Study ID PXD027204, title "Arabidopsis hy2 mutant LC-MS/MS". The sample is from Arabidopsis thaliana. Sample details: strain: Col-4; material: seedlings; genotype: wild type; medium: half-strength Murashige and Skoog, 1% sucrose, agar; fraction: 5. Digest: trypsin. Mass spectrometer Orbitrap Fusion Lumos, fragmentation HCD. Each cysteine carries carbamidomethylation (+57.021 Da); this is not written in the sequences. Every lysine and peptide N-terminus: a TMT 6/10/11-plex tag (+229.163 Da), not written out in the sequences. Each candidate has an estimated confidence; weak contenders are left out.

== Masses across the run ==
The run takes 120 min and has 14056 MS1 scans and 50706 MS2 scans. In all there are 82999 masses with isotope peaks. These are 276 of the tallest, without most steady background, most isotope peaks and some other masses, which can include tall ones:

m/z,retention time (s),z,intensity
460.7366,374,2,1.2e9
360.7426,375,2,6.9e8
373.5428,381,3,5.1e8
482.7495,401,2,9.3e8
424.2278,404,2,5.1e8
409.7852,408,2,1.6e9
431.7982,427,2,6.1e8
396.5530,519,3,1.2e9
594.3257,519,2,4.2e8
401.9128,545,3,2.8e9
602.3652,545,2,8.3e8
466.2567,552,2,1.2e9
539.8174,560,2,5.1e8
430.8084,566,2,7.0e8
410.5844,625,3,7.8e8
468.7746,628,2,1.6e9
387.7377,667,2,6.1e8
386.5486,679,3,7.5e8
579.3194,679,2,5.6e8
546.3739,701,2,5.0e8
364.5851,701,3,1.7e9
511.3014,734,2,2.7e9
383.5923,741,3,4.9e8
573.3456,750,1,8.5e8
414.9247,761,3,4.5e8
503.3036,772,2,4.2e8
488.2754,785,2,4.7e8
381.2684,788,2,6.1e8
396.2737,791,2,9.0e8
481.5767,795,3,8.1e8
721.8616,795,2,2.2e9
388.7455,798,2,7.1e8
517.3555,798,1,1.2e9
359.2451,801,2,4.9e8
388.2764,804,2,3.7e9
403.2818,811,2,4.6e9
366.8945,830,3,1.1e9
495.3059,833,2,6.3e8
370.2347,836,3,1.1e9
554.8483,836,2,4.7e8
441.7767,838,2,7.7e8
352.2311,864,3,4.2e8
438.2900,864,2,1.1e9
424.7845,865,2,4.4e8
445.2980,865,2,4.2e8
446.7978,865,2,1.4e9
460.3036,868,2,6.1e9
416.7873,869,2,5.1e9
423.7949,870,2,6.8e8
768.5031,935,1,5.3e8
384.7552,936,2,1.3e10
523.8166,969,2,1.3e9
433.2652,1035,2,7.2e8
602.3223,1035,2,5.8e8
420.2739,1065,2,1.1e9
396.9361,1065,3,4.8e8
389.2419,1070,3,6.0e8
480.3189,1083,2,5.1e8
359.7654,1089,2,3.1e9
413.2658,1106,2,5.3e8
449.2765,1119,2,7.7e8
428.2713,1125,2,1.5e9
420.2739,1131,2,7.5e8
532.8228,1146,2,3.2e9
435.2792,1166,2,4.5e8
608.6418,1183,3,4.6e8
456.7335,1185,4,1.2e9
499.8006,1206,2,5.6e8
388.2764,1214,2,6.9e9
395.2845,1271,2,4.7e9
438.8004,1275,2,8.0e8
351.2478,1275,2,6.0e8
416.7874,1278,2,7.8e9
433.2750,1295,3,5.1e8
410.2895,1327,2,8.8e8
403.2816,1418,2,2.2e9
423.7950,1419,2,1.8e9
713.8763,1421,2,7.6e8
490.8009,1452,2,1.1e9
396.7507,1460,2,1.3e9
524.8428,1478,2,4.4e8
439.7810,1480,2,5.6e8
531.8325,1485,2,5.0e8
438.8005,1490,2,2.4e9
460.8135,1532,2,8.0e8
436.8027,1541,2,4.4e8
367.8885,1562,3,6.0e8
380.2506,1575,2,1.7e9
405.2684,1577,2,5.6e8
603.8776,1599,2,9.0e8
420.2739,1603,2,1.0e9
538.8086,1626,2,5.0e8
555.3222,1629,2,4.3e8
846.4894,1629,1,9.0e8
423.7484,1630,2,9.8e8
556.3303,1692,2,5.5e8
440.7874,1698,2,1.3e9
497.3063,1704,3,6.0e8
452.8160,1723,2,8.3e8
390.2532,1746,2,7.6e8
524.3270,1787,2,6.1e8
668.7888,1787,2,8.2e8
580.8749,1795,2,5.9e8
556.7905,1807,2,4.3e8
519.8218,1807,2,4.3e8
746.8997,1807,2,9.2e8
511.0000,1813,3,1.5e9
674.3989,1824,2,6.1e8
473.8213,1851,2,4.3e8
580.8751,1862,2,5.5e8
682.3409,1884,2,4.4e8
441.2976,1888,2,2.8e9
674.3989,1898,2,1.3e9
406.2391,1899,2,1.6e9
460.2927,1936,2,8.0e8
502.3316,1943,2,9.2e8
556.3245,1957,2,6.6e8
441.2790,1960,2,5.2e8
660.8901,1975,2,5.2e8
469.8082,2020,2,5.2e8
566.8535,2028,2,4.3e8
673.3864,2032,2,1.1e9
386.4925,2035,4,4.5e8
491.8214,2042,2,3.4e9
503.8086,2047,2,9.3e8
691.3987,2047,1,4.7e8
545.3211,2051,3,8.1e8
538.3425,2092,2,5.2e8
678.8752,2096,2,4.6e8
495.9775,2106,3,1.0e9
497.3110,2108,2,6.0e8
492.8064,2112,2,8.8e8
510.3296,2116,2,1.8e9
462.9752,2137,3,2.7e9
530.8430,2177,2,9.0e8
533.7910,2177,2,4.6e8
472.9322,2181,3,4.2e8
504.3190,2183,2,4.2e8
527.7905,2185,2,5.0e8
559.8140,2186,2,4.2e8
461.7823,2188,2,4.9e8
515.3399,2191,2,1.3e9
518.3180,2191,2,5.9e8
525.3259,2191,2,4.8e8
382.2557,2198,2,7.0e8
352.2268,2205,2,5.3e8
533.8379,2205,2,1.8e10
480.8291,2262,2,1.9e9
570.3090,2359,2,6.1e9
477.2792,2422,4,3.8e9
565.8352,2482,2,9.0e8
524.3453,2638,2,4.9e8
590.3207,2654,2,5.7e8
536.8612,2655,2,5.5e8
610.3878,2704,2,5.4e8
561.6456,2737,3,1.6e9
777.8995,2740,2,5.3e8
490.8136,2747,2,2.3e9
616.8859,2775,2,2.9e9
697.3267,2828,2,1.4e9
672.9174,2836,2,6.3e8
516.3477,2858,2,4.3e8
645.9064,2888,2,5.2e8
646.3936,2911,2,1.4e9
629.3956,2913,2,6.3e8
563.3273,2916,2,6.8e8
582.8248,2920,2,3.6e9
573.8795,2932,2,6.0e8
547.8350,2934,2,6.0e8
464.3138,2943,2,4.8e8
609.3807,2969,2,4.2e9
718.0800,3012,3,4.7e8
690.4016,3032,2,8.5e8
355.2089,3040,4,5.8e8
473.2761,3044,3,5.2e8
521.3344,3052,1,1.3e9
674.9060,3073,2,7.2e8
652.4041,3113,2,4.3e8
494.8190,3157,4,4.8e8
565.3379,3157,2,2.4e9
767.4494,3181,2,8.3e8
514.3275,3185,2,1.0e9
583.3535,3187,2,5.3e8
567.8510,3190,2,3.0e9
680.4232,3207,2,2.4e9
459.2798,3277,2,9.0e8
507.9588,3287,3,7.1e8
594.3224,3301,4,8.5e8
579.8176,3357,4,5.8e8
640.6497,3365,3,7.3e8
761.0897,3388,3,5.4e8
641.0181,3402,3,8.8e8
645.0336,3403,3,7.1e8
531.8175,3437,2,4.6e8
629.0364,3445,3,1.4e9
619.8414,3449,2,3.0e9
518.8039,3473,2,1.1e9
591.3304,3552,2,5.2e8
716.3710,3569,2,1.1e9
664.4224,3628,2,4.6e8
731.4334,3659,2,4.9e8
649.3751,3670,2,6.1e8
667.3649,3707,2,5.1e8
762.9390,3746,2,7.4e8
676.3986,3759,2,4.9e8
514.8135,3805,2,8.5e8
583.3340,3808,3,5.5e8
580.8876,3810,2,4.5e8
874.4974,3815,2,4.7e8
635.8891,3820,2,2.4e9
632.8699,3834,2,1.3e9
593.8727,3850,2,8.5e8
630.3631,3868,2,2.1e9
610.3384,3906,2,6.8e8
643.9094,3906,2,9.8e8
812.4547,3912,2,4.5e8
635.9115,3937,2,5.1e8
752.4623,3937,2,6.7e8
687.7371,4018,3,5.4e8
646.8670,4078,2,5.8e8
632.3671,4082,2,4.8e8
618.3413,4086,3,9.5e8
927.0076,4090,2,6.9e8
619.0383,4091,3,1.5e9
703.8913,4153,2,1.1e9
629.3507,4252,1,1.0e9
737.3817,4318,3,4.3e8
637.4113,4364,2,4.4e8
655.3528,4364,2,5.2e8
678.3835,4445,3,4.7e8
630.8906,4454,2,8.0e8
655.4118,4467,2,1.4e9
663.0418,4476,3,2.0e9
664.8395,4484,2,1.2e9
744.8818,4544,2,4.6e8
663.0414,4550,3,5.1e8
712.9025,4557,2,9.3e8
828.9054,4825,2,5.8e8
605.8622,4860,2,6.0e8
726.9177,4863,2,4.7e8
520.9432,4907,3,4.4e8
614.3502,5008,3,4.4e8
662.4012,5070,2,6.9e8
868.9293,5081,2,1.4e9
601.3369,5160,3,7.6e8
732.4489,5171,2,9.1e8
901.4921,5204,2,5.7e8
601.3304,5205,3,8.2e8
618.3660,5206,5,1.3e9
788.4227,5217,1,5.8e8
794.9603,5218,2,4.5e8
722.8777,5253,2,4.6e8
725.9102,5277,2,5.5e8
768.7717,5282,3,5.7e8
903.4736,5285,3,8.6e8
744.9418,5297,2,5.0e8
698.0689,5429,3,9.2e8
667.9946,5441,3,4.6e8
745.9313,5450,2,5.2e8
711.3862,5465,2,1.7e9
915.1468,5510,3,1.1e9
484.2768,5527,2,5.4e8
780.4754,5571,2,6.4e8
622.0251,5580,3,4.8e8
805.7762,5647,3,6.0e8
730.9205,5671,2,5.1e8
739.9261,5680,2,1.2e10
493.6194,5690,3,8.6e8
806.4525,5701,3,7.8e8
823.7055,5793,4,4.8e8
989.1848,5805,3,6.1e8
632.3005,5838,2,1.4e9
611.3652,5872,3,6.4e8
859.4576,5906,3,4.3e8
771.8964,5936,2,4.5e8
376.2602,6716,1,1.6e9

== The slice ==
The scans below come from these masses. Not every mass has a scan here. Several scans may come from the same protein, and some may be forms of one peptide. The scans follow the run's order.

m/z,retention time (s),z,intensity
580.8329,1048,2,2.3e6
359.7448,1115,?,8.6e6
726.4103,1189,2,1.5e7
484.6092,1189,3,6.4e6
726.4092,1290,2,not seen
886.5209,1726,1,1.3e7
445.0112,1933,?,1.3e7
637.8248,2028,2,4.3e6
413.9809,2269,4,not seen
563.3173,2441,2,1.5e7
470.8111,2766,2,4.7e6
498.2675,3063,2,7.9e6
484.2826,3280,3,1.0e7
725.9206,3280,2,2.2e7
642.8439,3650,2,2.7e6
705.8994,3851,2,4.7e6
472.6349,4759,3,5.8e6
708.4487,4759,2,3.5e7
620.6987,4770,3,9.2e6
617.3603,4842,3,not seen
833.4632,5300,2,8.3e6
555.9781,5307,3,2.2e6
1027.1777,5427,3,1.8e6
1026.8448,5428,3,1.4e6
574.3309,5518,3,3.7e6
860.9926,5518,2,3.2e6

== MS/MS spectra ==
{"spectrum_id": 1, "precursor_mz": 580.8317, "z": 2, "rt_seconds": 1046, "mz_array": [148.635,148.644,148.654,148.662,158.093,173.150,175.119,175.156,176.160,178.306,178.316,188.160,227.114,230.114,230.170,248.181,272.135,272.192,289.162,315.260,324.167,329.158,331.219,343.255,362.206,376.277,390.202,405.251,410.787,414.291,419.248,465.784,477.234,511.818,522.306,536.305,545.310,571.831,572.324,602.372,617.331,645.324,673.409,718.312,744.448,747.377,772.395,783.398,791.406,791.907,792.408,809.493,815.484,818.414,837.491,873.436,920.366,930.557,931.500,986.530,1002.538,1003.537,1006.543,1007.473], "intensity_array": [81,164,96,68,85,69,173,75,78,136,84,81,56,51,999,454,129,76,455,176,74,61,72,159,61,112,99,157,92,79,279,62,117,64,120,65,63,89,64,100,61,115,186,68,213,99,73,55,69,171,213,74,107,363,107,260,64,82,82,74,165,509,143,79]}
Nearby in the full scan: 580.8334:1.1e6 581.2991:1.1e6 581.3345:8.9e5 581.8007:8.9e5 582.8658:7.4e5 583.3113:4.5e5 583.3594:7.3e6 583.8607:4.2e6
Annotation: 158.093 [y(1)-NH3] | 175.119 [y(1)] | 230.114 [internal-SAA] | 230.170 [cleaved tag] | 315.260 [a(1)] | 329.158 [y(3)-NH3] | 343.255 [b(1)] | 414.291 [b(2)] | 571.831 [parent-H2O++] | 572.324 [parent-NH3++] | 602.372 [b(4)] | 673.409 [b(5)] | 744.448 [b(6)] | 747.377 [y(8)] | 815.484 [b(7)] | 818.414 [y(9)]
Proposed peptide: IATSAAANGR - confident
From: Methionine--tRNA ligase, chloroplastic/mitochondrial (OVA1, Q9M2T9)

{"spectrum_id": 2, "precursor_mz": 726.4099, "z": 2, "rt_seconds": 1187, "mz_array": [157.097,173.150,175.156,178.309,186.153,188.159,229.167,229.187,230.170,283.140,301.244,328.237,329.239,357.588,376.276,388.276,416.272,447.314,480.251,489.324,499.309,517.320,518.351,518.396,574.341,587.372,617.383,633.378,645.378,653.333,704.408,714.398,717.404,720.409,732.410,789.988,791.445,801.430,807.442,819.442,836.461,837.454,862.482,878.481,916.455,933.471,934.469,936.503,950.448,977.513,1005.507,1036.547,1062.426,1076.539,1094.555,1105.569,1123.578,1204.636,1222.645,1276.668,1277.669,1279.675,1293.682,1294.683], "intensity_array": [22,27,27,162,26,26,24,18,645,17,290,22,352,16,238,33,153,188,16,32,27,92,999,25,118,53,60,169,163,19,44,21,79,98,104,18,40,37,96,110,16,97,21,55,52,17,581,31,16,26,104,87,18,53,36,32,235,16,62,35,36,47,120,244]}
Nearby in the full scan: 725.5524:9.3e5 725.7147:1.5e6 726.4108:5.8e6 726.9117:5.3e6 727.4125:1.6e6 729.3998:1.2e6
Annotation: 230.170 [cleaved tag] | 301.244 [a(1)] | 329.239 [b(1)] | 376.276 [y(1)] | 388.276 [a(2)] | 416.272 [b(2)] | 447.314 [y(2)] | 489.324 [a(3)] | 499.309 [b(3)-H2O] | 517.320 [b(3)] | 518.351 [y(3)] | 574.341 [b(4)] | 617.383 [a(5)] | 633.378 [y(4)] | 645.378 [b(5)] | 714.398 [b(6)-H2O] | 717.404 [parent-H2O++] | 720.409 [y(5)] | 732.410 [b(6)] | 791.445 [a(7)] | 801.430 [b(7)-H2O] | 807.442 [y(6)] | 819.442 [b(7)] | 878.481 [y(7)] | 916.455 [b(8)-H2O] | 934.469 [b(8)] | 977.513 [a(9)] | 1005.507 [b(9)] | 1036.547 [y(9)] | 1076.539 [b(10)] | 1105.569 [y(10)-H2O] | 1123.578 [y(10)]
Proposed peptide: VSTGASSN[Deamidated]AAK - confident
From: Biotin carboxyl carrier protein of acetyl-CoA carboxylase 1, chloroplastic (BCCP1, Q42533)

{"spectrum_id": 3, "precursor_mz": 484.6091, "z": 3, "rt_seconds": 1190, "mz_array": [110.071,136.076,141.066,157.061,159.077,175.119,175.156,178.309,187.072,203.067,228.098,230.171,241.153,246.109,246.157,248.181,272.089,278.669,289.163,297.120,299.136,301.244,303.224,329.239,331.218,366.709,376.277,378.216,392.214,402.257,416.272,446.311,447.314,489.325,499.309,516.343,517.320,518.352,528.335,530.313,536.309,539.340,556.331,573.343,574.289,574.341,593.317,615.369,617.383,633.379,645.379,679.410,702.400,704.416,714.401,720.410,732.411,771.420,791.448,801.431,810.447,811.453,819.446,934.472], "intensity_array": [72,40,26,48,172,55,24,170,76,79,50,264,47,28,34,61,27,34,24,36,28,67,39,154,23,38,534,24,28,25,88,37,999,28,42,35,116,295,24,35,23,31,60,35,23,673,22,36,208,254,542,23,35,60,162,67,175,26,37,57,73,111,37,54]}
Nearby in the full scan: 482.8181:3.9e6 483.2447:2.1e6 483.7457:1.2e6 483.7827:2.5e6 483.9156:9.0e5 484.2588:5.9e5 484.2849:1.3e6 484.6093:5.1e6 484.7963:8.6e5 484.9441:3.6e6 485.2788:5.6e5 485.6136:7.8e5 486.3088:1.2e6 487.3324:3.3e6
The same neutral mass as scan 2, at another charge and at about the same time. Shared peaks include that scan's b(6), b(7), b(8), y(1), y(2), y(3), y(4) and y(5).
Annotation: 141.066 [internal-TG-H2O] | 159.077 [internal-TG] | 187.072 [internal-N[Deamidated]A] | 203.067 [internal-SN[Deamidated]] | 228.098 [internal-STG-H2O] | 230.171 [cleaved tag] | 246.109 [internal-STG] | 301.244 [a(1)] | 329.239 [b(1)] | 376.277 [y(1)] | 416.272 [b(2)] | 447.314 [y(2)] | 489.325 [a(3)] | 499.309 [b(3)-H2O] | 517.320 [b(3)] | 518.352 [y(3)] | 556.331 [b(4)-H2O] | 574.341 [b(4)] | 615.369 [y(4)-H2O] | 617.383 [a(5)] | 633.379 [y(4)] | 645.379 [b(5)] | 702.400 [y(5)-H2O] | 704.416 [a(6)] | 714.401 [b(6)-H2O] | 720.410 [y(5)] | 732.411 [b(6)] | 791.448 [a(7)] | 801.431 [b(7)-H2O] | 819.446 [b(7)] | 934.472 [b(8)]
Proposed peptide: VSTGASSN[Deamidated]AAK - confident
From: Biotin carboxyl carrier protein of acetyl-CoA carboxylase 1, chloroplastic (BCCP1, Q42533)

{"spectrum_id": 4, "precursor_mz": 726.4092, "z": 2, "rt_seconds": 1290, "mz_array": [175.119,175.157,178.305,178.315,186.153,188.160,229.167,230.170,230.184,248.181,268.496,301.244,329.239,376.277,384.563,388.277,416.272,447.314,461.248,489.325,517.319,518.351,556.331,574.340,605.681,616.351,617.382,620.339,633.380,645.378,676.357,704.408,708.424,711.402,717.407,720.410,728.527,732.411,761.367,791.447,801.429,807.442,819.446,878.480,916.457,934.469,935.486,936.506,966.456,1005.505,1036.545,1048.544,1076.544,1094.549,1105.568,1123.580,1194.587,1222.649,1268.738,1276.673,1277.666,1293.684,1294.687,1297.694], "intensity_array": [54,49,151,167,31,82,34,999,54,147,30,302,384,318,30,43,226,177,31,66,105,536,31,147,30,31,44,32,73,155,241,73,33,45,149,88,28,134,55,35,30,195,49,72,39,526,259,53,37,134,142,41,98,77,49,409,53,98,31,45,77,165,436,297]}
Same precursor as scan 2, but 2 min later. The peaks in common include that scan's y(2), y(3), y(4), y(5), y(6), y(7), y(9) and y(10).
Annotation: 230.170 [cleaved tag] | 301.244 [a(1)] | 329.239 [b(1)] | 376.277 [y(1)] | 388.277 [a(2)] | 416.272 [b(2)] | 447.314 [y(2)] | 489.325 [a(3)] | 517.319 [b(3)] | 518.351 [y(3)] | 556.331 [b(4)-H2O] | 574.340 [b(4)] | 616.351 [y(4)-NH3] | 617.382 [a(5)] | 633.380 [y(4)] | 645.378 [b(5)] | 717.407 [parent-H2O++] | 720.410 [y(5)] | 732.411 [b(6)] | 791.447 [a(7)] | 801.429 [b(7)-H2O] | 807.442 [y(6)] | 819.446 [b(7)] | 878.480 [y(7)] | 916.457 [b(8)-H2O] | 934.469 [b(8)] | 1005.505 [b(9)] | 1036.545 [y(9)] | 1048.544 [a(10)] | 1076.544 [b(10)] | 1105.568 [y(10)-H2O] | 1123.580 [y(10)]
Proposed peptide: VSTGASSN[Deamidated]AAK - confident
From: Biotin carboxyl carrier protein of acetyl-CoA carboxylase 1, chloroplastic (BCCP1, Q42533)

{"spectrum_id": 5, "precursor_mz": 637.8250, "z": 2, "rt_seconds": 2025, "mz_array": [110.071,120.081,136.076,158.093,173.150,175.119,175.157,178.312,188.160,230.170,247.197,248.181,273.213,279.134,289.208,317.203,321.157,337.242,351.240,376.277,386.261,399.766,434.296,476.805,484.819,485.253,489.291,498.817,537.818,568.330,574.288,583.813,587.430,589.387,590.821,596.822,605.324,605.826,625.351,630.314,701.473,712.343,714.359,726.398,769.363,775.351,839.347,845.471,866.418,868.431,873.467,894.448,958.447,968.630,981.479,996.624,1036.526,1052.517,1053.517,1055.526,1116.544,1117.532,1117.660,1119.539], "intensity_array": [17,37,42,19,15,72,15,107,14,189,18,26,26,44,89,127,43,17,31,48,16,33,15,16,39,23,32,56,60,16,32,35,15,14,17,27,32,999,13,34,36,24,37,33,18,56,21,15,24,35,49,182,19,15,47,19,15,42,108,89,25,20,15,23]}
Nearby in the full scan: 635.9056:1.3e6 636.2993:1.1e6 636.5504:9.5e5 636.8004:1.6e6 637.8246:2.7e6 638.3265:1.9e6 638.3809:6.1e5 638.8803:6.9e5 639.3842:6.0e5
Annotation: 120.081 [F immonium] | 136.076 [Y immonium] | 158.093 [y(1)-NH3] | 175.119 [y(1)] | 230.170 [cleaved tag] | 289.208 [a(1)] | 317.203 [b(1)] | 321.157 [y(2)-NH3] | 386.261 [a(2)] | 485.253 [y(3)] | 568.330 [b(4)-CH4SO] | 605.826 [parent-CH4SO++] | 625.351 [b(5)-CH4SO] | 714.359 [y(6)] | 726.398 [b(6)-CH4SO] | 873.467 [b(7)-CH4SO] | 894.448 [y(8)-CH4SO] | 958.447 [y(8)] | 1036.526 [b(8)-CH4SO]
Proposed peptide: SPM[Oxidation]AGTFYR - probable
From: Biotin carboxyl carrier protein of acetyl-CoA carboxylase 1, chloroplastic (BCCP1, Q42533) (or a close relative)

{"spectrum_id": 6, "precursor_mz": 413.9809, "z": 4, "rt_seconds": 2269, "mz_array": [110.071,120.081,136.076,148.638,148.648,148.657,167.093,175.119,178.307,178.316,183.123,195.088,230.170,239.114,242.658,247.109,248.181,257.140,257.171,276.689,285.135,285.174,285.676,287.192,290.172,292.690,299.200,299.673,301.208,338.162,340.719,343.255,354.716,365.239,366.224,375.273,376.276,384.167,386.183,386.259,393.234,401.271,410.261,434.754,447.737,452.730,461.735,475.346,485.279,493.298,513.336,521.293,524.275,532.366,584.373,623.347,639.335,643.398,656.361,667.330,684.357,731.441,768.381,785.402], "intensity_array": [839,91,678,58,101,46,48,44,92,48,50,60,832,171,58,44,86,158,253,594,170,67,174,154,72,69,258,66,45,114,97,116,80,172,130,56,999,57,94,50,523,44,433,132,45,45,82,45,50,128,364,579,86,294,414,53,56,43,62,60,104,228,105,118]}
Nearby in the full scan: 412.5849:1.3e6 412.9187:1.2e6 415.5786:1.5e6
Annotation: 110.071 [H immonium] | 120.081 [F immonium] | 136.076 [Y immonium] | 230.170 [cleaved tag] | 239.114 [internal-TH] | 257.140 [internal-HF-CO] | 257.171 [y(2)++] | 285.135 [internal-HF] | 290.172 [y(5)+++] | 292.690 [y(3)++] | 365.239 [a(1)] | 366.224 [y(4)++] | 376.276 [y(1)] | 386.183 [internal-THF] | 393.234 [b(1)] | 434.754 [y(5)++] | 452.730 [b(5)-H2O++] | 461.735 [b(5)++] | 485.279 [y(6)++] | 493.298 [a(2)] | 513.336 [y(2)] | 521.293 [b(2)] | 584.373 [y(3)] | 656.361 [a(3)] | 667.330 [b(3)-NH3] | 684.357 [b(3)] | 731.441 [y(4)] | 768.381 [b(4)-NH3] | 785.402 [b(4)]
Proposed peptide: YQYTHFAHK - confident
From: Oxysterol-binding protein-related protein 3A (ORP3A, Q9LZM1) (or a close relative)

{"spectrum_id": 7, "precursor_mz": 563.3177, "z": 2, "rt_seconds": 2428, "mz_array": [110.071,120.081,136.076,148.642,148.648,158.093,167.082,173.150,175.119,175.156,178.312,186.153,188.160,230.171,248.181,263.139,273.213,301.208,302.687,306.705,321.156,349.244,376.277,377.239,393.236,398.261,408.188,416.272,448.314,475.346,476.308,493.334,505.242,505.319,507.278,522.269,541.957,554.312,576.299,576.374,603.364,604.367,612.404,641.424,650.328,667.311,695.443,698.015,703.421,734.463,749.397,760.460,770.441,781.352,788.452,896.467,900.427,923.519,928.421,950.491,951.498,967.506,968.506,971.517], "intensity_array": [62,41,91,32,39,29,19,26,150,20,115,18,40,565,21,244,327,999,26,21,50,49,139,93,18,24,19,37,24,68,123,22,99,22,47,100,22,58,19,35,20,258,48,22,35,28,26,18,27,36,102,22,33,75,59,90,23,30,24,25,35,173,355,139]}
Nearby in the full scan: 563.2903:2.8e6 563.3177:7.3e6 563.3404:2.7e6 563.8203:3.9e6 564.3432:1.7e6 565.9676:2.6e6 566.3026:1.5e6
Annotation: 120.081 [F immonium] | 136.076 [Y immonium] | 158.093 [y(1)-NH3] | 175.119 [y(1)] | 230.171 [cleaved tag] | 321.156 [y(2)-NH3] | 349.244 [a(1)] | 377.239 [b(1)] | 408.188 [y(3)-NH3] | 448.314 [a(2)] | 476.308 [b(2)] | 505.242 [y(4)-NH3] | 522.269 [y(4)] | 554.312 [parent-H2O++] | 576.374 [a(3)] | 604.367 [b(3)] | 650.328 [y(5)] | 749.397 [y(6)] | 760.460 [a(5)] | 770.441 [b(5)-H2O] | 788.452 [b(5)]
Proposed peptide: FVQPSYR - confident
From: Methionine--tRNA ligase, chloroplastic/mitochondrial (OVA1, Q9M2T9)

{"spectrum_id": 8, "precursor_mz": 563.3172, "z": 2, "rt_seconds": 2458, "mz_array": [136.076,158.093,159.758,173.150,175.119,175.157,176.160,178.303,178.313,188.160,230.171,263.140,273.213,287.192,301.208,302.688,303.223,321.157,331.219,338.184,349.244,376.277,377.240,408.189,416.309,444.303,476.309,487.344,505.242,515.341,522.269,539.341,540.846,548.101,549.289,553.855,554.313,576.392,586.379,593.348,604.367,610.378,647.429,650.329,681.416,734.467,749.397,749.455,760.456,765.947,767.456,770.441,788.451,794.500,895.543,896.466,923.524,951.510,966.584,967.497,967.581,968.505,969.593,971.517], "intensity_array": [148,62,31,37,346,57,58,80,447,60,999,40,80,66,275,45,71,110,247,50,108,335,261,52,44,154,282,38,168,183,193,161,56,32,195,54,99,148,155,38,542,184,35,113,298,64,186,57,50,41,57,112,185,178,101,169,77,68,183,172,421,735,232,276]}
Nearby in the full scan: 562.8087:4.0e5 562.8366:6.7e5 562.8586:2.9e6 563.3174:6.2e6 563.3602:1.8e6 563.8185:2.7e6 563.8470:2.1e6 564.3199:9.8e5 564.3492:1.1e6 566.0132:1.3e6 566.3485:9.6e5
The same precursor as scan 7. Recurring here: scan 7's b(1), b(2), b(3), b(5), y(1), y(4), y(5) and y(6).
Annotation: 136.076 [Y immonium] | 158.093 [y(1)-NH3] | 175.119 [y(1)] | 230.171 [cleaved tag] | 321.157 [y(2)-NH3] | 338.184 [y(2)] | 349.244 [a(1)] | 377.240 [b(1)] | 408.189 [y(3)-NH3] | 476.309 [b(2)] | 505.242 [y(4)-NH3] | 522.269 [y(4)] | 554.313 [parent-H2O++] | 604.367 [b(3)] | 650.329 [y(5)] | 749.397 [y(6)] | 760.456 [a(5)] | 770.441 [b(5)-H2O] | 788.451 [b(5)] | 923.524 [a(6)] | 951.510 [b(6)]
Proposed peptide: FVQPSYR - confident
From: Methionine--tRNA ligase, chloroplastic/mitochondrial (OVA1, Q9M2T9)

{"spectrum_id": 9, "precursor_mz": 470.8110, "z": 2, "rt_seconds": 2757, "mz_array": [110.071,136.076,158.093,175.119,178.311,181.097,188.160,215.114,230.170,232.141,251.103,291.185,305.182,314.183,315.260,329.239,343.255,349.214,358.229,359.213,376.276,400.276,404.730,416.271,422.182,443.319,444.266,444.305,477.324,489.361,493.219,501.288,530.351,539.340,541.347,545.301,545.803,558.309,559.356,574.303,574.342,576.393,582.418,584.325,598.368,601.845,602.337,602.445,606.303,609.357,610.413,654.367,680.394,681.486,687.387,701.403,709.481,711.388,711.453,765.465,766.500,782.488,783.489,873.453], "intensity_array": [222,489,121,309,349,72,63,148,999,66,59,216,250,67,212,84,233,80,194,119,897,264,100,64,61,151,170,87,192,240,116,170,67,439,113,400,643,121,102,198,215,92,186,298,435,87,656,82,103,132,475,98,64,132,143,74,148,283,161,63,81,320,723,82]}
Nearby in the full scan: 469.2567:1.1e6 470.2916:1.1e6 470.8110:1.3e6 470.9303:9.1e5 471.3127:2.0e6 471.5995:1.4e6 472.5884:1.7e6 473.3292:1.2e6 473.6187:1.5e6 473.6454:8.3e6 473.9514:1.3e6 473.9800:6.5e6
Annotation: 158.093 [y(1)-NH3] | 175.119 [y(1)] | 215.114 [y(2)-NH3] | 230.170 [cleaved tag] | 232.141 [y(2)] | 314.183 [y(3)-NH3] | 315.260 [a(1)] | 343.255 [b(1)] | 400.276 [b(2)] | 541.347 [y(5)] | 582.418 [a(4)] | 598.368 [y(6)] | 610.413 [b(4)] | 681.486 [a(5)] | 709.481 [b(5)] | 766.500 [b(6)]
Proposed peptide: IGPLVGR - confident
From: U3 small nucleolar RNA-associated protein 18 homolog (At5g14050, Q9FMU5)

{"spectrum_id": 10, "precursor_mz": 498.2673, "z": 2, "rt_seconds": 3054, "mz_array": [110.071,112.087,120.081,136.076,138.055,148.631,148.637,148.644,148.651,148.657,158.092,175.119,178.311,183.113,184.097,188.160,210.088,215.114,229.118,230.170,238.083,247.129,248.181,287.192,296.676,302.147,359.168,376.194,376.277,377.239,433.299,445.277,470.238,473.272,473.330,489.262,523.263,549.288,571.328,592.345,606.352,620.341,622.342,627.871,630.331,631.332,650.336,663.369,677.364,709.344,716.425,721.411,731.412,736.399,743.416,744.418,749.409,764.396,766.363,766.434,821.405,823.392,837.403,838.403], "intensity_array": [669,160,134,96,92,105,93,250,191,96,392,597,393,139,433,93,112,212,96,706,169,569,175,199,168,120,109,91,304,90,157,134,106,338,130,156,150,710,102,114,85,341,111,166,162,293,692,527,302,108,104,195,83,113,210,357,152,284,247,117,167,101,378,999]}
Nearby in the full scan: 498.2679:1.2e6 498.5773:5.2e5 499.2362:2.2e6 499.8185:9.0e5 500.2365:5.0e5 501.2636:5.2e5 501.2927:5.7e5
Annotation: 112.087 [R-NH3 immonium] | 120.081 [F immonium] | 158.092 [y(1)-NH3] | 175.119 [y(1)] | 215.114 [y(2)-NH3] | 230.170 [cleaved tag] | 287.192 [b(1)] | 302.147 [y(3)-NH3] | 359.168 [y(4)-NH3] | 376.194 [y(4)] | 445.277 [a(2)] | 473.272 [b(2)] | 489.262 [parent-H2O++] | 523.263 [y(5)] | 592.345 [a(3)] | 620.341 [b(3)] | 677.364 [b(4)] | 709.344 [y(6)] | 736.399 [a(5)] | 764.396 [b(5)]
Proposed peptide: GWFGSGR - confident
From: Oxysterol-binding protein-related protein 3A (ORP3A, Q9LZM1) (or a close relative)

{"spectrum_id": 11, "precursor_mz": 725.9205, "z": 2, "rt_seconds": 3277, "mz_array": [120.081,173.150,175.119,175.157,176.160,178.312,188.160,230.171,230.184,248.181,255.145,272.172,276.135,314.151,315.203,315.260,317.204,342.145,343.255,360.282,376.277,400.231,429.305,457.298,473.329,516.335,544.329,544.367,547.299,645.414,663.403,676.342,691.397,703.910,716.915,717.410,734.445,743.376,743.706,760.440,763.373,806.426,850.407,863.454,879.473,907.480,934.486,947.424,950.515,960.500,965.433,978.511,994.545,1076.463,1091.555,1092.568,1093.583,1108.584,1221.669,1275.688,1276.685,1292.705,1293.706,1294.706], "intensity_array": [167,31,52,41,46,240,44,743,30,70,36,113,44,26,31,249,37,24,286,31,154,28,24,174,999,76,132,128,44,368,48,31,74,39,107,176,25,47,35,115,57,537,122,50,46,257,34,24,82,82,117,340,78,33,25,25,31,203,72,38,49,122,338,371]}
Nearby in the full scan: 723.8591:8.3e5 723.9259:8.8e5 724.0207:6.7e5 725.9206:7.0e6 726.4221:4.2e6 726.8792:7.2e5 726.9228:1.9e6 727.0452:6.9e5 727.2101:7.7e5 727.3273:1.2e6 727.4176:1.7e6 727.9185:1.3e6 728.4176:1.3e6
Annotation: 120.081 [F immonium] | 230.171 [cleaved tag] | 315.260 [a(1)] | 343.255 [b(1)] | 376.277 [y(1)] | 429.305 [a(2)] | 457.298 [b(2)] | 473.329 [y(2)] | 516.335 [a(3)] | 544.329 [b(3)] | 544.367 [y(3)] | 645.414 [y(4)] | 663.403 [a(4)] | 691.397 [b(4)] | 716.915 [parent-H2O++] | 717.410 [parent-NH3++] | 760.440 [y(5)] | 806.426 [b(5)] | 879.473 [a(6)] | 907.480 [b(6)] | 950.515 [a(7)] | 960.500 [b(7)-H2O] | 978.511 [b(7)] | 994.545 [y(7)] | 1091.555 [y(8)-NH3] | 1092.568 [y(8)-NH3 M+1] | 1108.584 [y(8)]
Proposed peptide: INSFDTAPK - confident
From: Oxysterol-binding protein-related protein 3A (ORP3A, Q9LZM1) (or a close relative)

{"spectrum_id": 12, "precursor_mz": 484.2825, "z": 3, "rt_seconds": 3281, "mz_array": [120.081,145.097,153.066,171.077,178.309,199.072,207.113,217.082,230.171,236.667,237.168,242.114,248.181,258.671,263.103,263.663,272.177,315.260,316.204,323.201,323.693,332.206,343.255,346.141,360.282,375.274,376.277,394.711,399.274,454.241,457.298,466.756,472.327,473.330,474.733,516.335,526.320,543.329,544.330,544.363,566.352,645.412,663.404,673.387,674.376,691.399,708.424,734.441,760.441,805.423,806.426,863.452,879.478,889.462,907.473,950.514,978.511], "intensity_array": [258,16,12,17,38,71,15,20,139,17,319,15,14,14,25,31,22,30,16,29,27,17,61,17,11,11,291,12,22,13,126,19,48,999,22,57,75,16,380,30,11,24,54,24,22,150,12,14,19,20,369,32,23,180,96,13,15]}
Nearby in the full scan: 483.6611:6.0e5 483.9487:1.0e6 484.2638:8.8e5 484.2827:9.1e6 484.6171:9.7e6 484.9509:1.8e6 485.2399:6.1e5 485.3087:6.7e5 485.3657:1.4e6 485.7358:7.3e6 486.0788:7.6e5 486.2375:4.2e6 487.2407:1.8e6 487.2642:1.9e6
The same neutral mass as scan 11, at another charge and at about the same time. The peaks in common include that scan's b(5), b(6), b(7), y(1), y(2), y(3), y(4) and y(5).
Annotation: 120.081 [F immonium] | 199.072 [internal-DT-H2O] | 217.082 [internal-DT] | 230.171 [cleaved tag] | 237.168 [y(2)++] | 263.103 [internal-FD] | 315.260 [a(1)] | 343.255 [b(1)] | 376.277 [y(1)] | 457.298 [b(2)] | 473.330 [y(2)] | 516.335 [a(3)] | 526.320 [b(3)-H2O] | 544.330 [b(3)] | 544.363 [y(3)] | 645.412 [y(4)] | 663.404 [a(4)] | 673.387 [b(4)-H2O] | 674.376 [b(4)-NH3] | 691.399 [b(4)] | 760.441 [y(5)] | 806.426 [b(5)] | 879.478 [a(6)] | 889.462 [b(6)-H2O] | 907.473 [b(6)] | 950.514 [a(7)] | 978.511 [b(7)]
Proposed peptide: INSFDTAPK - confident
From: Oxysterol-binding protein-related protein 3A (ORP3A, Q9LZM1) (or a close relative)

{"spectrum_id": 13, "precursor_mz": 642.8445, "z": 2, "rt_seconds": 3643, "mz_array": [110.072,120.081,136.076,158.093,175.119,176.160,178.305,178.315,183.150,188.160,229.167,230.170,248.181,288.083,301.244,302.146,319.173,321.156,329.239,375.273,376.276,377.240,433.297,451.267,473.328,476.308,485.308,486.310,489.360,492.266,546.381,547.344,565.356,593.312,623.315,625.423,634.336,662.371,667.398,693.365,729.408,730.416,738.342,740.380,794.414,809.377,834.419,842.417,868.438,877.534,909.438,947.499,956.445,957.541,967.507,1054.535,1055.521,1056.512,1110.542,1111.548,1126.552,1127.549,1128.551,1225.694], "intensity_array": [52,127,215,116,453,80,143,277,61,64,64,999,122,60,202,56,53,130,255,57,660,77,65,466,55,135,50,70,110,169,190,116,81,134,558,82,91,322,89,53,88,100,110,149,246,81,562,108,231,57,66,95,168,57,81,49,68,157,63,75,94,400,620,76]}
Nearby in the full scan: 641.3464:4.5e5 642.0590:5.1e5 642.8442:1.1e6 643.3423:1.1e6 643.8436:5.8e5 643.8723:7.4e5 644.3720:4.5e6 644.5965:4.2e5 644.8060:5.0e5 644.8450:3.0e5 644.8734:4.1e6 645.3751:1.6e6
Annotation: 120.081 [F immonium] | 136.076 [Y immonium] | 158.093 [y(1)-NH3] | 175.119 [y(1)] | 230.170 [cleaved tag] | 288.083 [internal-N[Deamidated]GD] | 301.244 [a(1)] | 321.156 [y(2)-NH3] | 329.239 [b(1)] | 451.267 [y(3)] | 476.308 [b(2)] | 547.344 [b(3)] | 623.315 [y(5)] | 662.371 [b(4)] | 738.342 [y(6)] | 809.377 [y(7)] | 834.419 [b(6)] | 947.499 [b(7)] | 956.445 [y(8)]
Proposed peptide: VFAN[Deamidated]GDIYR - confident
From: Methionine--tRNA ligase, chloroplastic/mitochondrial (OVA1, Q9M2T9)

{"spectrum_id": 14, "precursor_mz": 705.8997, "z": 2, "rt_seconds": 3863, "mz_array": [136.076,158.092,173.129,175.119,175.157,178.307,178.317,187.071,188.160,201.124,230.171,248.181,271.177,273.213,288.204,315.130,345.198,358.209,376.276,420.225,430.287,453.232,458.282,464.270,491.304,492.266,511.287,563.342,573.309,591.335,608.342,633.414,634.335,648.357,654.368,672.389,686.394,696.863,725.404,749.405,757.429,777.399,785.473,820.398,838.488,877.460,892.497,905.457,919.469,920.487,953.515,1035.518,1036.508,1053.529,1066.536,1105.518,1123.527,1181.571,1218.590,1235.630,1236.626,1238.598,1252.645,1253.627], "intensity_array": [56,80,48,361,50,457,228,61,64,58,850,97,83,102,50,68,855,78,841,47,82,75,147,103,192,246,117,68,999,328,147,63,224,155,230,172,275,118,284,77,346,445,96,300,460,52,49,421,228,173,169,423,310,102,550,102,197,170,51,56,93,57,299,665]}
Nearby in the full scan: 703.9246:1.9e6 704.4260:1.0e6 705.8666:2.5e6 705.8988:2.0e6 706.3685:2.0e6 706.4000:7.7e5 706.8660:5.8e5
Annotation: 136.076 [Y immonium] | 230.171 [cleaved tag] | 345.198 [b(1)] | 376.276 [y(1)] | 430.287 [a(2)] | 458.282 [b(2)] | 491.304 [y(2)] | 573.309 [b(3)] | 654.368 [y(3)] | 686.394 [b(4)] | 725.404 [y(4)] | 757.429 [b(5)] | 838.488 [y(5)] | 892.497 [a(6)] | 920.487 [b(6)] | 953.515 [y(6)] | 1035.518 [b(7)]
Proposed peptide: DLDIAYDK - confident
From: Methionine--tRNA ligase, chloroplastic/mitochondrial (OVA1, Q9M2T9)
Probable co-eluting peptide: DFVGEQMSLR (2+), giving 175.119 [y(1)] | 288.204 [y(2)] | 492.266 [b(2)] | 591.335 [b(3)] | 634.335 [y(5)] | 648.357 [b(4)] | 777.399 [b(5)] | 820.398 [y(7)] | 905.457 [b(6)] | 919.469 [y(8)] | 1066.536 [y(9)] | 1123.527 [b(8)]

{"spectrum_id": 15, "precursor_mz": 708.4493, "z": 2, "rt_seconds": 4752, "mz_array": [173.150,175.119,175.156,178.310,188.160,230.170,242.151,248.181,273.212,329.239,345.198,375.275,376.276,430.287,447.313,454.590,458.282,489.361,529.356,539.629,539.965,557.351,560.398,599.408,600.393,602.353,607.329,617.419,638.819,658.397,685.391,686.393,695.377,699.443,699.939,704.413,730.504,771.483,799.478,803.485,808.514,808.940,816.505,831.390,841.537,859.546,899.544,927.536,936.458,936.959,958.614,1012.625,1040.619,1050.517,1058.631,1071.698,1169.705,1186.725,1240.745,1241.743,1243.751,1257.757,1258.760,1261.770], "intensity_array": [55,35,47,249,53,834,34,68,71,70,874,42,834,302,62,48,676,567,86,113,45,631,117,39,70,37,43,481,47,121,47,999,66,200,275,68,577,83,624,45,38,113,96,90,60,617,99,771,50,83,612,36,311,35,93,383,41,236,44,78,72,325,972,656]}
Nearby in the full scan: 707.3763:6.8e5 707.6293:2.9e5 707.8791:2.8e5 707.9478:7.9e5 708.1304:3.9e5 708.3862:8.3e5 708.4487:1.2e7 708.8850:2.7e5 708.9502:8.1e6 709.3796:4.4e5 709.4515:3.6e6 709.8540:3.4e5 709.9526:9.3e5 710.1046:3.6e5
Annotation: 230.170 [cleaved tag] | 242.151 [internal-LQ] | 345.198 [b(1)] | 376.276 [y(1)] | 430.287 [a(2)] | 458.282 [b(2)] | 489.361 [y(2)] | 529.356 [a(3)] | 557.351 [b(3)] | 599.408 [y(3)-H2O] | 600.393 [y(3)-NH3] | 617.419 [y(3)] | 658.397 [a(4)] | 686.393 [b(4)] | 699.443 [parent-H2O++] | 699.939 [parent-NH3++] | 730.504 [y(4)] | 771.483 [a(5)] | 799.478 [b(5)] | 841.537 [y(5)-H2O] | 859.546 [y(5)] | 899.544 [a(6)] | 927.536 [b(6)] | 958.614 [y(6)] | 1012.625 [a(7)] | 1040.619 [b(7)] | 1071.698 [y(7)]
Proposed peptide: DIVELQLK - confident
From: Biotin carboxyl carrier protein of acetyl-CoA carboxylase 1, chloroplastic (BCCP1, Q42533)

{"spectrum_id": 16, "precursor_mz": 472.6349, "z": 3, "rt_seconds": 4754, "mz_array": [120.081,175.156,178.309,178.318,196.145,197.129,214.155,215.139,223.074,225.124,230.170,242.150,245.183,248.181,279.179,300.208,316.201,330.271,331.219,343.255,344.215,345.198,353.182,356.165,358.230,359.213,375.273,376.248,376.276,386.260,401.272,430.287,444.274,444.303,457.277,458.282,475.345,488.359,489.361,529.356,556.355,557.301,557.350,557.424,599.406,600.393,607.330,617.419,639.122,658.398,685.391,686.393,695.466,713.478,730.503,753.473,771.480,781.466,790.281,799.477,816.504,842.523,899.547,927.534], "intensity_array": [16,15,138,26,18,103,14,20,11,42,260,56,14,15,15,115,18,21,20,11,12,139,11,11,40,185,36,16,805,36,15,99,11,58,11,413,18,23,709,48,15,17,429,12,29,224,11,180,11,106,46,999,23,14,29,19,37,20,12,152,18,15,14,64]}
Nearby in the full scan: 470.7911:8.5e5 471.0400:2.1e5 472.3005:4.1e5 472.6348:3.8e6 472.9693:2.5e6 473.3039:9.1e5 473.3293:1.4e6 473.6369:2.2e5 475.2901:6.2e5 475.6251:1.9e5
The same neutral mass as scan 15, at another charge and at about the same time. Shared peaks include that scan's b(3), b(4), b(5), b(6), y(1), y(2), y(3) and y(4).
Annotation: 214.155 [internal-LQ-CO] | 230.170 [cleaved tag] | 242.150 [internal-LQ] | 245.183 [y(2)++] | 345.198 [b(1)] | 376.276 [y(1)] | 430.287 [a(2)] | 458.282 [b(2)] | 489.361 [y(2)] | 529.356 [a(3)] | 557.350 [b(3)] | 599.406 [y(3)-H2O] | 600.393 [y(3)-NH3] | 617.419 [y(3)] | 658.398 [a(4)] | 686.393 [b(4)] | 713.478 [y(4)-NH3] | 730.503 [y(4)] | 771.480 [a(5)] | 781.466 [b(5)-H2O] | 799.477 [b(5)] | 842.523 [y(5)-NH3] | 899.547 [a(6)] | 927.534 [b(6)]
Proposed peptide: DIVELQLK - confident
From: Biotin carboxyl carrier protein of acetyl-CoA carboxylase 1, chloroplastic (BCCP1, Q42533)

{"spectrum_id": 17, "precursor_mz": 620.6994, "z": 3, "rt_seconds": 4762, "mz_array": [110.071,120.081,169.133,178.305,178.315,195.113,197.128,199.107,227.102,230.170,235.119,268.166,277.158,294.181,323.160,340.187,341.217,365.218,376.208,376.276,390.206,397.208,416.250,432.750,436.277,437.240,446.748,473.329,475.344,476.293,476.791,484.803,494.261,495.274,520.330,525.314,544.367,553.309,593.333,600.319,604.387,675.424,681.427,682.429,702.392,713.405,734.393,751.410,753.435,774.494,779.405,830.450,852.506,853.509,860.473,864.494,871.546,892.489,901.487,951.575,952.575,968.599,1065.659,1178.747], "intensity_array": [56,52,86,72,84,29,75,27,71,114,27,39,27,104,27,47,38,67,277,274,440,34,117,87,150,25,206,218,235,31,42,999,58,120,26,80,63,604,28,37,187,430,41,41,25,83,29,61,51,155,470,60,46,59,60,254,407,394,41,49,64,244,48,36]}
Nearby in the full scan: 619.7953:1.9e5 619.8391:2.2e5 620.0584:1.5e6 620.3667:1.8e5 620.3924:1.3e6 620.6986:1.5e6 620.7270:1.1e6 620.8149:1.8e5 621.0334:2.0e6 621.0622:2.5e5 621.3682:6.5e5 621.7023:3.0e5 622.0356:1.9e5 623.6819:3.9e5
Annotation: 110.071 [H immonium] | 169.133 [internal-PV-CO] | 195.113 [internal-PP] | 197.128 [internal-PV] | 199.107 [internal-PE-CO] | 227.102 [internal-PE] | 230.170 [cleaved tag] | 235.119 [internal-HP] | 268.166 [internal-PVA] | 277.158 [b(2)++] | 294.181 [y(3)-NH3++] | 340.187 [internal-PEI] | 365.218 [internal-PPVA] | 376.276 [y(1)] | 390.206 [b(4)++] | 397.208 [internal-PVAE] | 416.250 [b(1)] | 436.277 [y(6)++] | 437.240 [internal-PEIP] | 446.748 [b(5)++] | 475.344 [y(2)] | 476.293 [y(7)-NH3++] | 484.803 [y(7)++] | 494.261 [internal-PPVAE] | 495.274 [b(6)++] | 525.314 [a(2)] | 553.309 [b(2)] | 593.333 [b(8)++] | 604.387 [y(3)] | 675.424 [y(4)] | 751.410 [a(4)] | 774.494 [y(5)] | 779.405 [b(4)] | 864.494 [a(5)] | 871.546 [y(6)] | 892.489 [b(5)] | 951.575 [y(7)-NH3] | 968.599 [y(7)]
Proposed peptide: WHPEIPPVAEVK - confident
From: hypothetical protein (AT9943_LOCUS17769, A0A7G2FAQ8)
Probable co-eluting peptide: TPLPDVVIIHAPK (3+), giving 473.329 [y(2)] | 544.367 [y(3)] | 681.427 [y(4)] | 753.435 [b(5)] | 852.506 [b(6)]

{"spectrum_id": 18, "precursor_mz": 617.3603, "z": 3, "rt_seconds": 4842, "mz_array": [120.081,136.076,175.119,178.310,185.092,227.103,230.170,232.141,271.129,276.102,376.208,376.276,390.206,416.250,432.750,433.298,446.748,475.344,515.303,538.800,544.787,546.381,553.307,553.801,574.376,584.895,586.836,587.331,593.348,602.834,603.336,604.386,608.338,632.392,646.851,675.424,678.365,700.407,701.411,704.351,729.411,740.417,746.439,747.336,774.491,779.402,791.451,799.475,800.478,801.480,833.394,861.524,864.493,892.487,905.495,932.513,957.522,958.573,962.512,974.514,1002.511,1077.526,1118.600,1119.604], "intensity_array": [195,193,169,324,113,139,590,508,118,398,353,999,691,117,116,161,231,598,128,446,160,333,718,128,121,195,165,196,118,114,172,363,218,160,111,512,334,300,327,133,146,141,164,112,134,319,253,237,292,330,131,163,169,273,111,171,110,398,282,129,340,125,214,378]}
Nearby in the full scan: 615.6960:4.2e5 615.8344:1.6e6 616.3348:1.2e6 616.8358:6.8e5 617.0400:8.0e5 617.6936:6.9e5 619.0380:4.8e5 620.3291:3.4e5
Annotation: 230.170 [cleaved tag] | 376.276 [y(1)] | 390.206 [b(4)++] | 416.250 [b(1)] | 446.748 [b(5)++] | 475.344 [y(2)] | 553.307 [b(2)] | 604.386 [y(3)] | 675.424 [y(4)] | 774.491 [y(5)] | 779.402 [b(4)] | 861.524 [y(6)] | 864.493 [a(5)] | 892.487 [b(5)] | 958.573 [y(7)]
Proposed peptide: WHPEIPSVAEVK - confident
From: hypothetical protein (AT9943_LOCUS17769, A0A7G2FAQ8)

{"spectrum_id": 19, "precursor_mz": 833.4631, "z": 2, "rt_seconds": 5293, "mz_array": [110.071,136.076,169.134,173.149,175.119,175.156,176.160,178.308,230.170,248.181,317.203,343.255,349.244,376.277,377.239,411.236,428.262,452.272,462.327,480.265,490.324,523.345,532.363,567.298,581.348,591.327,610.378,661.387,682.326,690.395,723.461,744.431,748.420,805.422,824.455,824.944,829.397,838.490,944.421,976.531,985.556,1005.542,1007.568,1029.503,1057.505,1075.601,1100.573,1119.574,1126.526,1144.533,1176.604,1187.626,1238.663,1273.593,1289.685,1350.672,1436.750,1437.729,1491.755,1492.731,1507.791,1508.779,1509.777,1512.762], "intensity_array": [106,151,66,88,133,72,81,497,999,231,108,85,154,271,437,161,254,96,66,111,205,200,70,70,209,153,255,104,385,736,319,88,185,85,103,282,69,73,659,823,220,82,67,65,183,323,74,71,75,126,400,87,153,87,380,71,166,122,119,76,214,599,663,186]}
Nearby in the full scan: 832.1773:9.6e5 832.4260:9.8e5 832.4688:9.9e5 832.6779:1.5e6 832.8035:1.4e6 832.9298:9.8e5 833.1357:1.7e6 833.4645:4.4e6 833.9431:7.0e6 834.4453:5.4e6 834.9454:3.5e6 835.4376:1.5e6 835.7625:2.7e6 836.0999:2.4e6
Annotation: 136.076 [Y immonium] | 175.119 [y(1)] | 230.170 [cleaved tag] | 349.244 [a(1)] | 377.239 [b(1)] | 411.236 [y(4)-NH3] | 428.262 [y(4)] | 462.327 [a(2)] | 490.324 [b(2)] | 591.327 [y(5)] | 661.387 [b(4)] | 690.395 [y(6)] | 748.420 [b(5)] | 805.422 [y(7)] | 824.455 [parent-H2O++] | 824.944 [parent-NH3++] | 976.531 [b(7)] | 1005.542 [y(9)] | 1075.601 [b(8)] | 1119.574 [y(10)] | 1176.604 [y(11)] | 1238.663 [b(9)] | 1289.685 [y(12)]
Proposed peptide: FLGNSIDVYPVGR - confident
From: Oxysterol-binding protein-related protein 3A (ORP3A, Q9LZM1) (or a close relative)
Probable co-eluting peptide: SYSDFDISFK (2+), giving 376.277 [y(1)] | 480.265 [b(2)] | 523.345 [y(2)] | 567.298 [b(3)] | 610.378 [y(3)] | 682.326 [b(4)] | 723.461 [y(4)] | 829.397 [b(5)] | 838.490 [y(5)] | 944.421 [b(6)] | 985.556 [y(6)] | 1057.505 [b(7)] | 1144.533 [b(8)] | 1350.672 [y(9)]

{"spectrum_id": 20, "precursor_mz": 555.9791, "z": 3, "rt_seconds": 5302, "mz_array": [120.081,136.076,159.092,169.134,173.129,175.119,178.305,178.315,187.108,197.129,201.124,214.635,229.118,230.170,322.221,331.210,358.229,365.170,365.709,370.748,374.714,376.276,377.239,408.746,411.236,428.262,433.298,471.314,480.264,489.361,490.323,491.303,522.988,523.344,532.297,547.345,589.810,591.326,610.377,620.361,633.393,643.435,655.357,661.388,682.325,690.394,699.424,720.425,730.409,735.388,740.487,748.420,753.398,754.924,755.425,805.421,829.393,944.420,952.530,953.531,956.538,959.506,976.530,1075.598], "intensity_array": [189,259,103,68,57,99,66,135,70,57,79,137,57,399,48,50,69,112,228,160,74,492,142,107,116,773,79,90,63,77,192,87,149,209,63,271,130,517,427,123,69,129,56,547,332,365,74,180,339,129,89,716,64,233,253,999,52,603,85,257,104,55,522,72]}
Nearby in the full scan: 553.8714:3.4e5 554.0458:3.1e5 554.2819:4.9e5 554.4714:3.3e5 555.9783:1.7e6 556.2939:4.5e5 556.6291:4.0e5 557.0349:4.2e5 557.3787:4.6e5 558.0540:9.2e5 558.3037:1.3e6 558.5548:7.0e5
Same neutral mass as scan 19, in a different charge state and at about the same time. Recurring here: scan 19's b(5), b(7), b(8), y(1), y(4), y(5), y(6) and y(7).
Annotation: 120.081 [F immonium] | 136.076 [Y immonium] | 169.134 [internal-PV-CO] | 173.129 [internal-SI-CO] | 175.119 [y(1)] | 197.129 [internal-PV] | 201.124 [internal-SI] | 214.635 [y(4)++] | 229.118 [internal-ID] | 230.170 [cleaved tag] | 331.210 [y(3)] | 377.239 [b(1)] | 411.236 [y(4)-NH3] | 428.262 [y(4)] | 490.323 [b(2)] | 547.345 [b(3)] | 591.326 [y(5)] | 633.393 [a(4)] | 661.388 [b(4)] | 690.394 [y(6)] | 720.425 [a(5)] | 730.409 [b(5)-H2O] | 748.420 [b(5)] | 805.421 [y(7)] | 959.506 [b(7)-NH3] | 976.530 [b(7)] | 1075.598 [b(8)]
Proposed peptide: FLGNSIDVYPVGR - confident
From: Oxysterol-binding protein-related protein 3A (ORP3A, Q9LZM1) (or a close relative)
Probable co-eluting peptide: SYSDFDISFK (3+), giving 376.276 [y(1)] | 480.264 [b(2)] | 523.344 [y(2)] | 610.377 [y(3)] | 682.325 [b(4)] | 829.393 [b(5)] | 944.420 [b(6)]

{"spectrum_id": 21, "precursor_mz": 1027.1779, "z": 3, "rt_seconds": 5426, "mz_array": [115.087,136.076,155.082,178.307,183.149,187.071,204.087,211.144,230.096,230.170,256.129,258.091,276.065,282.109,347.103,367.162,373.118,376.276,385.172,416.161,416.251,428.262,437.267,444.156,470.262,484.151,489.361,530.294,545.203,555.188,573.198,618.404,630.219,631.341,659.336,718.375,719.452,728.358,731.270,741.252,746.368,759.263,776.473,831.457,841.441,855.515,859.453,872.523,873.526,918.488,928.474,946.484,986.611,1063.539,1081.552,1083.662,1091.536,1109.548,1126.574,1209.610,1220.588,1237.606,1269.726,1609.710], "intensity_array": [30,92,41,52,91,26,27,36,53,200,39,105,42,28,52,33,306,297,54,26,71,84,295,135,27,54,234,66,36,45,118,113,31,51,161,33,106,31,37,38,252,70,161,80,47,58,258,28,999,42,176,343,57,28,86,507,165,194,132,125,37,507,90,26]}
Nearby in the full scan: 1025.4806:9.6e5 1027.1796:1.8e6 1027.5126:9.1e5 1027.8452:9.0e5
Annotation: 136.076 [Y immonium] | 155.082 [internal-PG] | 183.149 [internal-PL-CO] | 187.071 [internal-DA] | 211.144 [internal-PL] | 230.096 [internal-PC-CO] | 230.170 [cleaved tag] | 256.129 [internal-PGT] | 258.091 [internal-PC] | 276.065 [internal-CD] | 347.103 [internal-CDA] | 373.118 [internal-PCD] | 376.276 [y(1)] | 385.172 [internal-PGTE] | 416.251 [b(1)] | 428.262 [y(6)-H2O++] | 437.267 [y(6)++] | 444.156 [internal-PCDA] | 489.361 [y(2)] | 530.294 [b(2)] | 573.198 [internal-PCDAE] | 618.404 [y(3)] | 630.219 [internal-PCDAEG] | 631.341 [a(3)] | 659.336 [b(3)] | 718.375 [a(4)] | 719.452 [y(4)] | 728.358 [b(4)-H2O] | 746.368 [b(4)] | 776.473 [y(5)] | 831.457 [a(5)] | 841.441 [b(5)-H2O] | 855.515 [y(6)-H2O] | 859.453 [b(5)] | 873.526 [y(6)] | 918.488 [a(6)] | 928.474 [b(6)-H2O] | 946.484 [b(6)] | 986.611 [y(7)] | 1081.552 [a(7)] | 1083.662 [y(8)] | 1091.536 [b(7)-H2O] | 1109.548 [b(7)] | 1209.610 [a(8)] | 1220.588 [b(8)-NH3] | 1237.606 [b(8)] | 1269.726 [y(10)] | 1609.710 [b(11)]
Proposed peptide: WNESLSYQPCDAEGEPLPGTELK with an M+1 precursor - confident
From: Oxysterol-binding protein-related protein 3A (ORP3A, Q9LZM1)

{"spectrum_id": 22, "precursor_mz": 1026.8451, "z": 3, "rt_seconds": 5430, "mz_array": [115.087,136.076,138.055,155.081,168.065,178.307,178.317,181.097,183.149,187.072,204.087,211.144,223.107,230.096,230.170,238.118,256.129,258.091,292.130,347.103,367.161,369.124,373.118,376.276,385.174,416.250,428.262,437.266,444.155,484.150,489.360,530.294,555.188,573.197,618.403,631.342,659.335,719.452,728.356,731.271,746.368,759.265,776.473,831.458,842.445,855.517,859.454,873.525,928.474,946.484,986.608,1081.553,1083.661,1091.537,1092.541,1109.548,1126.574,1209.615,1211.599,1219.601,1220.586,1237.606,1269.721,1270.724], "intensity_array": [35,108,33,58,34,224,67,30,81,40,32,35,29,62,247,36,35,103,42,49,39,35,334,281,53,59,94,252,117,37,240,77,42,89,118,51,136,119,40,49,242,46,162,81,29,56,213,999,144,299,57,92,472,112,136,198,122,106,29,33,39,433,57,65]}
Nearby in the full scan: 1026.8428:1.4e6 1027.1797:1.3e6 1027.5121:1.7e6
Annotation: 136.076 [Y immonium] | 155.081 [internal-PG] | 183.149 [internal-PL-CO] | 187.072 [internal-DA] | 211.144 [internal-PL] | 230.096 [internal-PC-CO] | 230.170 [cleaved tag] | 238.118 [internal-PGT-H2O] | 256.129 [internal-PGT] | 258.091 [internal-PC] | 292.130 [internal-YQ] | 347.103 [internal-CDA] | 373.118 [internal-PCD] | 376.276 [y(1)] | 385.174 [internal-PGTE] | 416.250 [b(1)] | 428.262 [y(6)-H2O++] | 437.266 [y(6)++] | 444.155 [internal-PCDA] | 489.360 [y(2)] | 530.294 [b(2)] | 573.197 [internal-PCDAE] | 618.403 [y(3)] | 631.342 [a(3)] | 659.335 [b(3)] | 719.452 [y(4)] | 728.356 [b(4)-H2O] | 746.368 [b(4)] | 776.473 [y(5)] | 831.458 [a(5)] | 855.517 [y(6)-H2O] | 859.454 [b(5)] | 873.525 [y(6)] | 928.474 [b(6)-H2O] | 946.484 [b(6)] | 986.608 [y(7)] | 1081.553 [a(7)] | 1083.661 [y(8)] | 1091.537 [b(7)-H2O] | 1092.541 [b(7)-H2O M+1] | 1109.548 [b(7)] | 1209.615 [a(8)] | 1219.601 [b(8)-H2O] | 1220.586 [b(8)-NH3] | 1237.606 [b(8)] | 1269.721 [y(10)] | 1270.724 [y(10) M+1]
Proposed peptide: WNESLSYQPCDAEGEPLPGTELK - confident
From: Oxysterol-binding protein-related protein 3A (ORP3A, Q9LZM1)

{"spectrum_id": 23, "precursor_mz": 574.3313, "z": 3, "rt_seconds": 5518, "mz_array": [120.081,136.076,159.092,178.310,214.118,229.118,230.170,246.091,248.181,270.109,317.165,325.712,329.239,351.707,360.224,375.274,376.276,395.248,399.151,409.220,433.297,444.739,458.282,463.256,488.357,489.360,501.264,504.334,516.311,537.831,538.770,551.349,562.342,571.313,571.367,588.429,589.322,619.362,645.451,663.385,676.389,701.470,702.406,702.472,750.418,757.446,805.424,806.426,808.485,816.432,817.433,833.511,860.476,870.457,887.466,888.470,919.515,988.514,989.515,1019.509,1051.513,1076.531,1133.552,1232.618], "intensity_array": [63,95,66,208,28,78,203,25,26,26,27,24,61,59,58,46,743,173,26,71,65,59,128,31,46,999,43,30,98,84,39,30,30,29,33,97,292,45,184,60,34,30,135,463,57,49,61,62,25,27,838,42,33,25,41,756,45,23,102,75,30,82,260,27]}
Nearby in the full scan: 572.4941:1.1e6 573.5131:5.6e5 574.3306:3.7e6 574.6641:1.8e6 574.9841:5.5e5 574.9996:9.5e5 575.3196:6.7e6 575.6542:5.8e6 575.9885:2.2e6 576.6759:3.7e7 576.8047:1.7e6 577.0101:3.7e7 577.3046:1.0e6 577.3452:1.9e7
Annotation: 214.118 [internal-GGV] | 229.118 [internal-ID] | 230.170 [cleaved tag] | 246.091 [internal-MGG] | 329.239 [b(1)] | 376.276 [y(1)] | 458.282 [b(2)] | 489.360 [y(2)] | 571.313 [b(3)-H2O] | 588.429 [y(3)] | 589.322 [b(3)] | 645.451 [y(4)] | 702.406 [b(4)] | 702.472 [y(5)] | 817.433 [b(5)] | 833.511 [y(6)] | 860.476 [a(6)] | 870.457 [b(6)-H2O] | 888.470 [b(6)] | 1019.509 [b(7)] | 1076.531 [b(8)] | 1133.552 [b(9)] | 1232.618 [b(10)]
Proposed peptide: VEMIDAMGGVIK - confident
From: hypothetical protein (AT9943_LOCUS17769, A0A7G2FAQ8)

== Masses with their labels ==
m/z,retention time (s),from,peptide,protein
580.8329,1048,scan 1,IATSAAANGR,OVA1
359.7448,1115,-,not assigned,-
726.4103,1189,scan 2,VSTGASSN[Deamidated]AAK,BCCP1
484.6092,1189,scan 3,VSTGASSN[Deamidated]AAK,BCCP1
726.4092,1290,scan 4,VSTGASSN[Deamidated]AAK,BCCP1
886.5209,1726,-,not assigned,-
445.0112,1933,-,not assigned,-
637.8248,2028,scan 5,SPM[Oxidation]AGTFYR,BCCP1 (or a close relative)
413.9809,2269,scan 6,YQYTHFAHK,ORP3A (or a close relative)
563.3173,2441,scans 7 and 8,FVQPSYR,OVA1
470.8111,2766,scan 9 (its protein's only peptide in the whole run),IGPLVGR,At5g14050 (rests on one peptide)
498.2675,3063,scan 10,GWFGSGR,ORP3A (or a close relative)
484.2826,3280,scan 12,INSFDTAPK,ORP3A (or a close relative)
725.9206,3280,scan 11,INSFDTAPK,ORP3A (or a close relative)
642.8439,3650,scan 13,VFAN[Deamidated]GDIYR,OVA1
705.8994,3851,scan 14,DLDIAYDK,OVA1
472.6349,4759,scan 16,DIVELQLK,BCCP1
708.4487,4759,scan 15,DIVELQLK,BCCP1
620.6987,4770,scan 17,WHPEIPPVAEVK,hypothetical protein (A0A7G2FAQ8)
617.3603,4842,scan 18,WHPEIPSVAEVK,hypothetical protein (A0A7G2FAQ8)
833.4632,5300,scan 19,FLGNSIDVYPVGR,ORP3A (or a close relative)
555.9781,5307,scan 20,FLGNSIDVYPVGR,ORP3A (or a close relative)
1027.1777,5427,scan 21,WNESLSYQPCDAEGEPLPGTELK with an M+1 precursor,ORP3A
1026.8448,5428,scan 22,WNESLSYQPCDAEGEPLPGTELK,ORP3A
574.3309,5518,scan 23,VEMIDAMGGVIK,hypothetical protein (A0A7G2FAQ8)
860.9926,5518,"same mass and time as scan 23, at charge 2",VEMIDAMGGVIK,hypothetical protein (A0A7G2FAQ8)

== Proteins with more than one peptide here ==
- Scans 1, 7, 8, 13 and 14: 4 peptides of Methionine--tRNA ligase, chloroplastic/mitochondrial (OVA1, Q9M2T9). These scans cover residues 122-131, 150-157, 177-185 and 247-253 of its 616 residues.
- Scans 2, 3, 4, 5, 15 and 16: 3 peptides of Biotin carboxyl carrier protein of acetyl-CoA carboxylase 1, chloroplastic (BCCP1, Q42533). These scans cover residues 67-77, 126-133 and 208-216 of its 280 residues. 1 of the peptides could also come from a close relative.
- Scans 6, 10, 11, 12, 19, 20, 21 and 22: 5 peptides of Oxysterol-binding protein-related protein 3A (ORP3A, Q9LZM1). These scans cover residues 196-208, 264-270, 292-314 and 328-345 of its 453 residues. 4 of the peptides could also come from a close relative.
- Scans 17, 18 and 23: 3 peptides of hypothetical protein (AT9943_LOCUS17769, A0A7G2FAQ8). These scans cover residues 29-40, 47-58 and 474-485 of its 892 residues.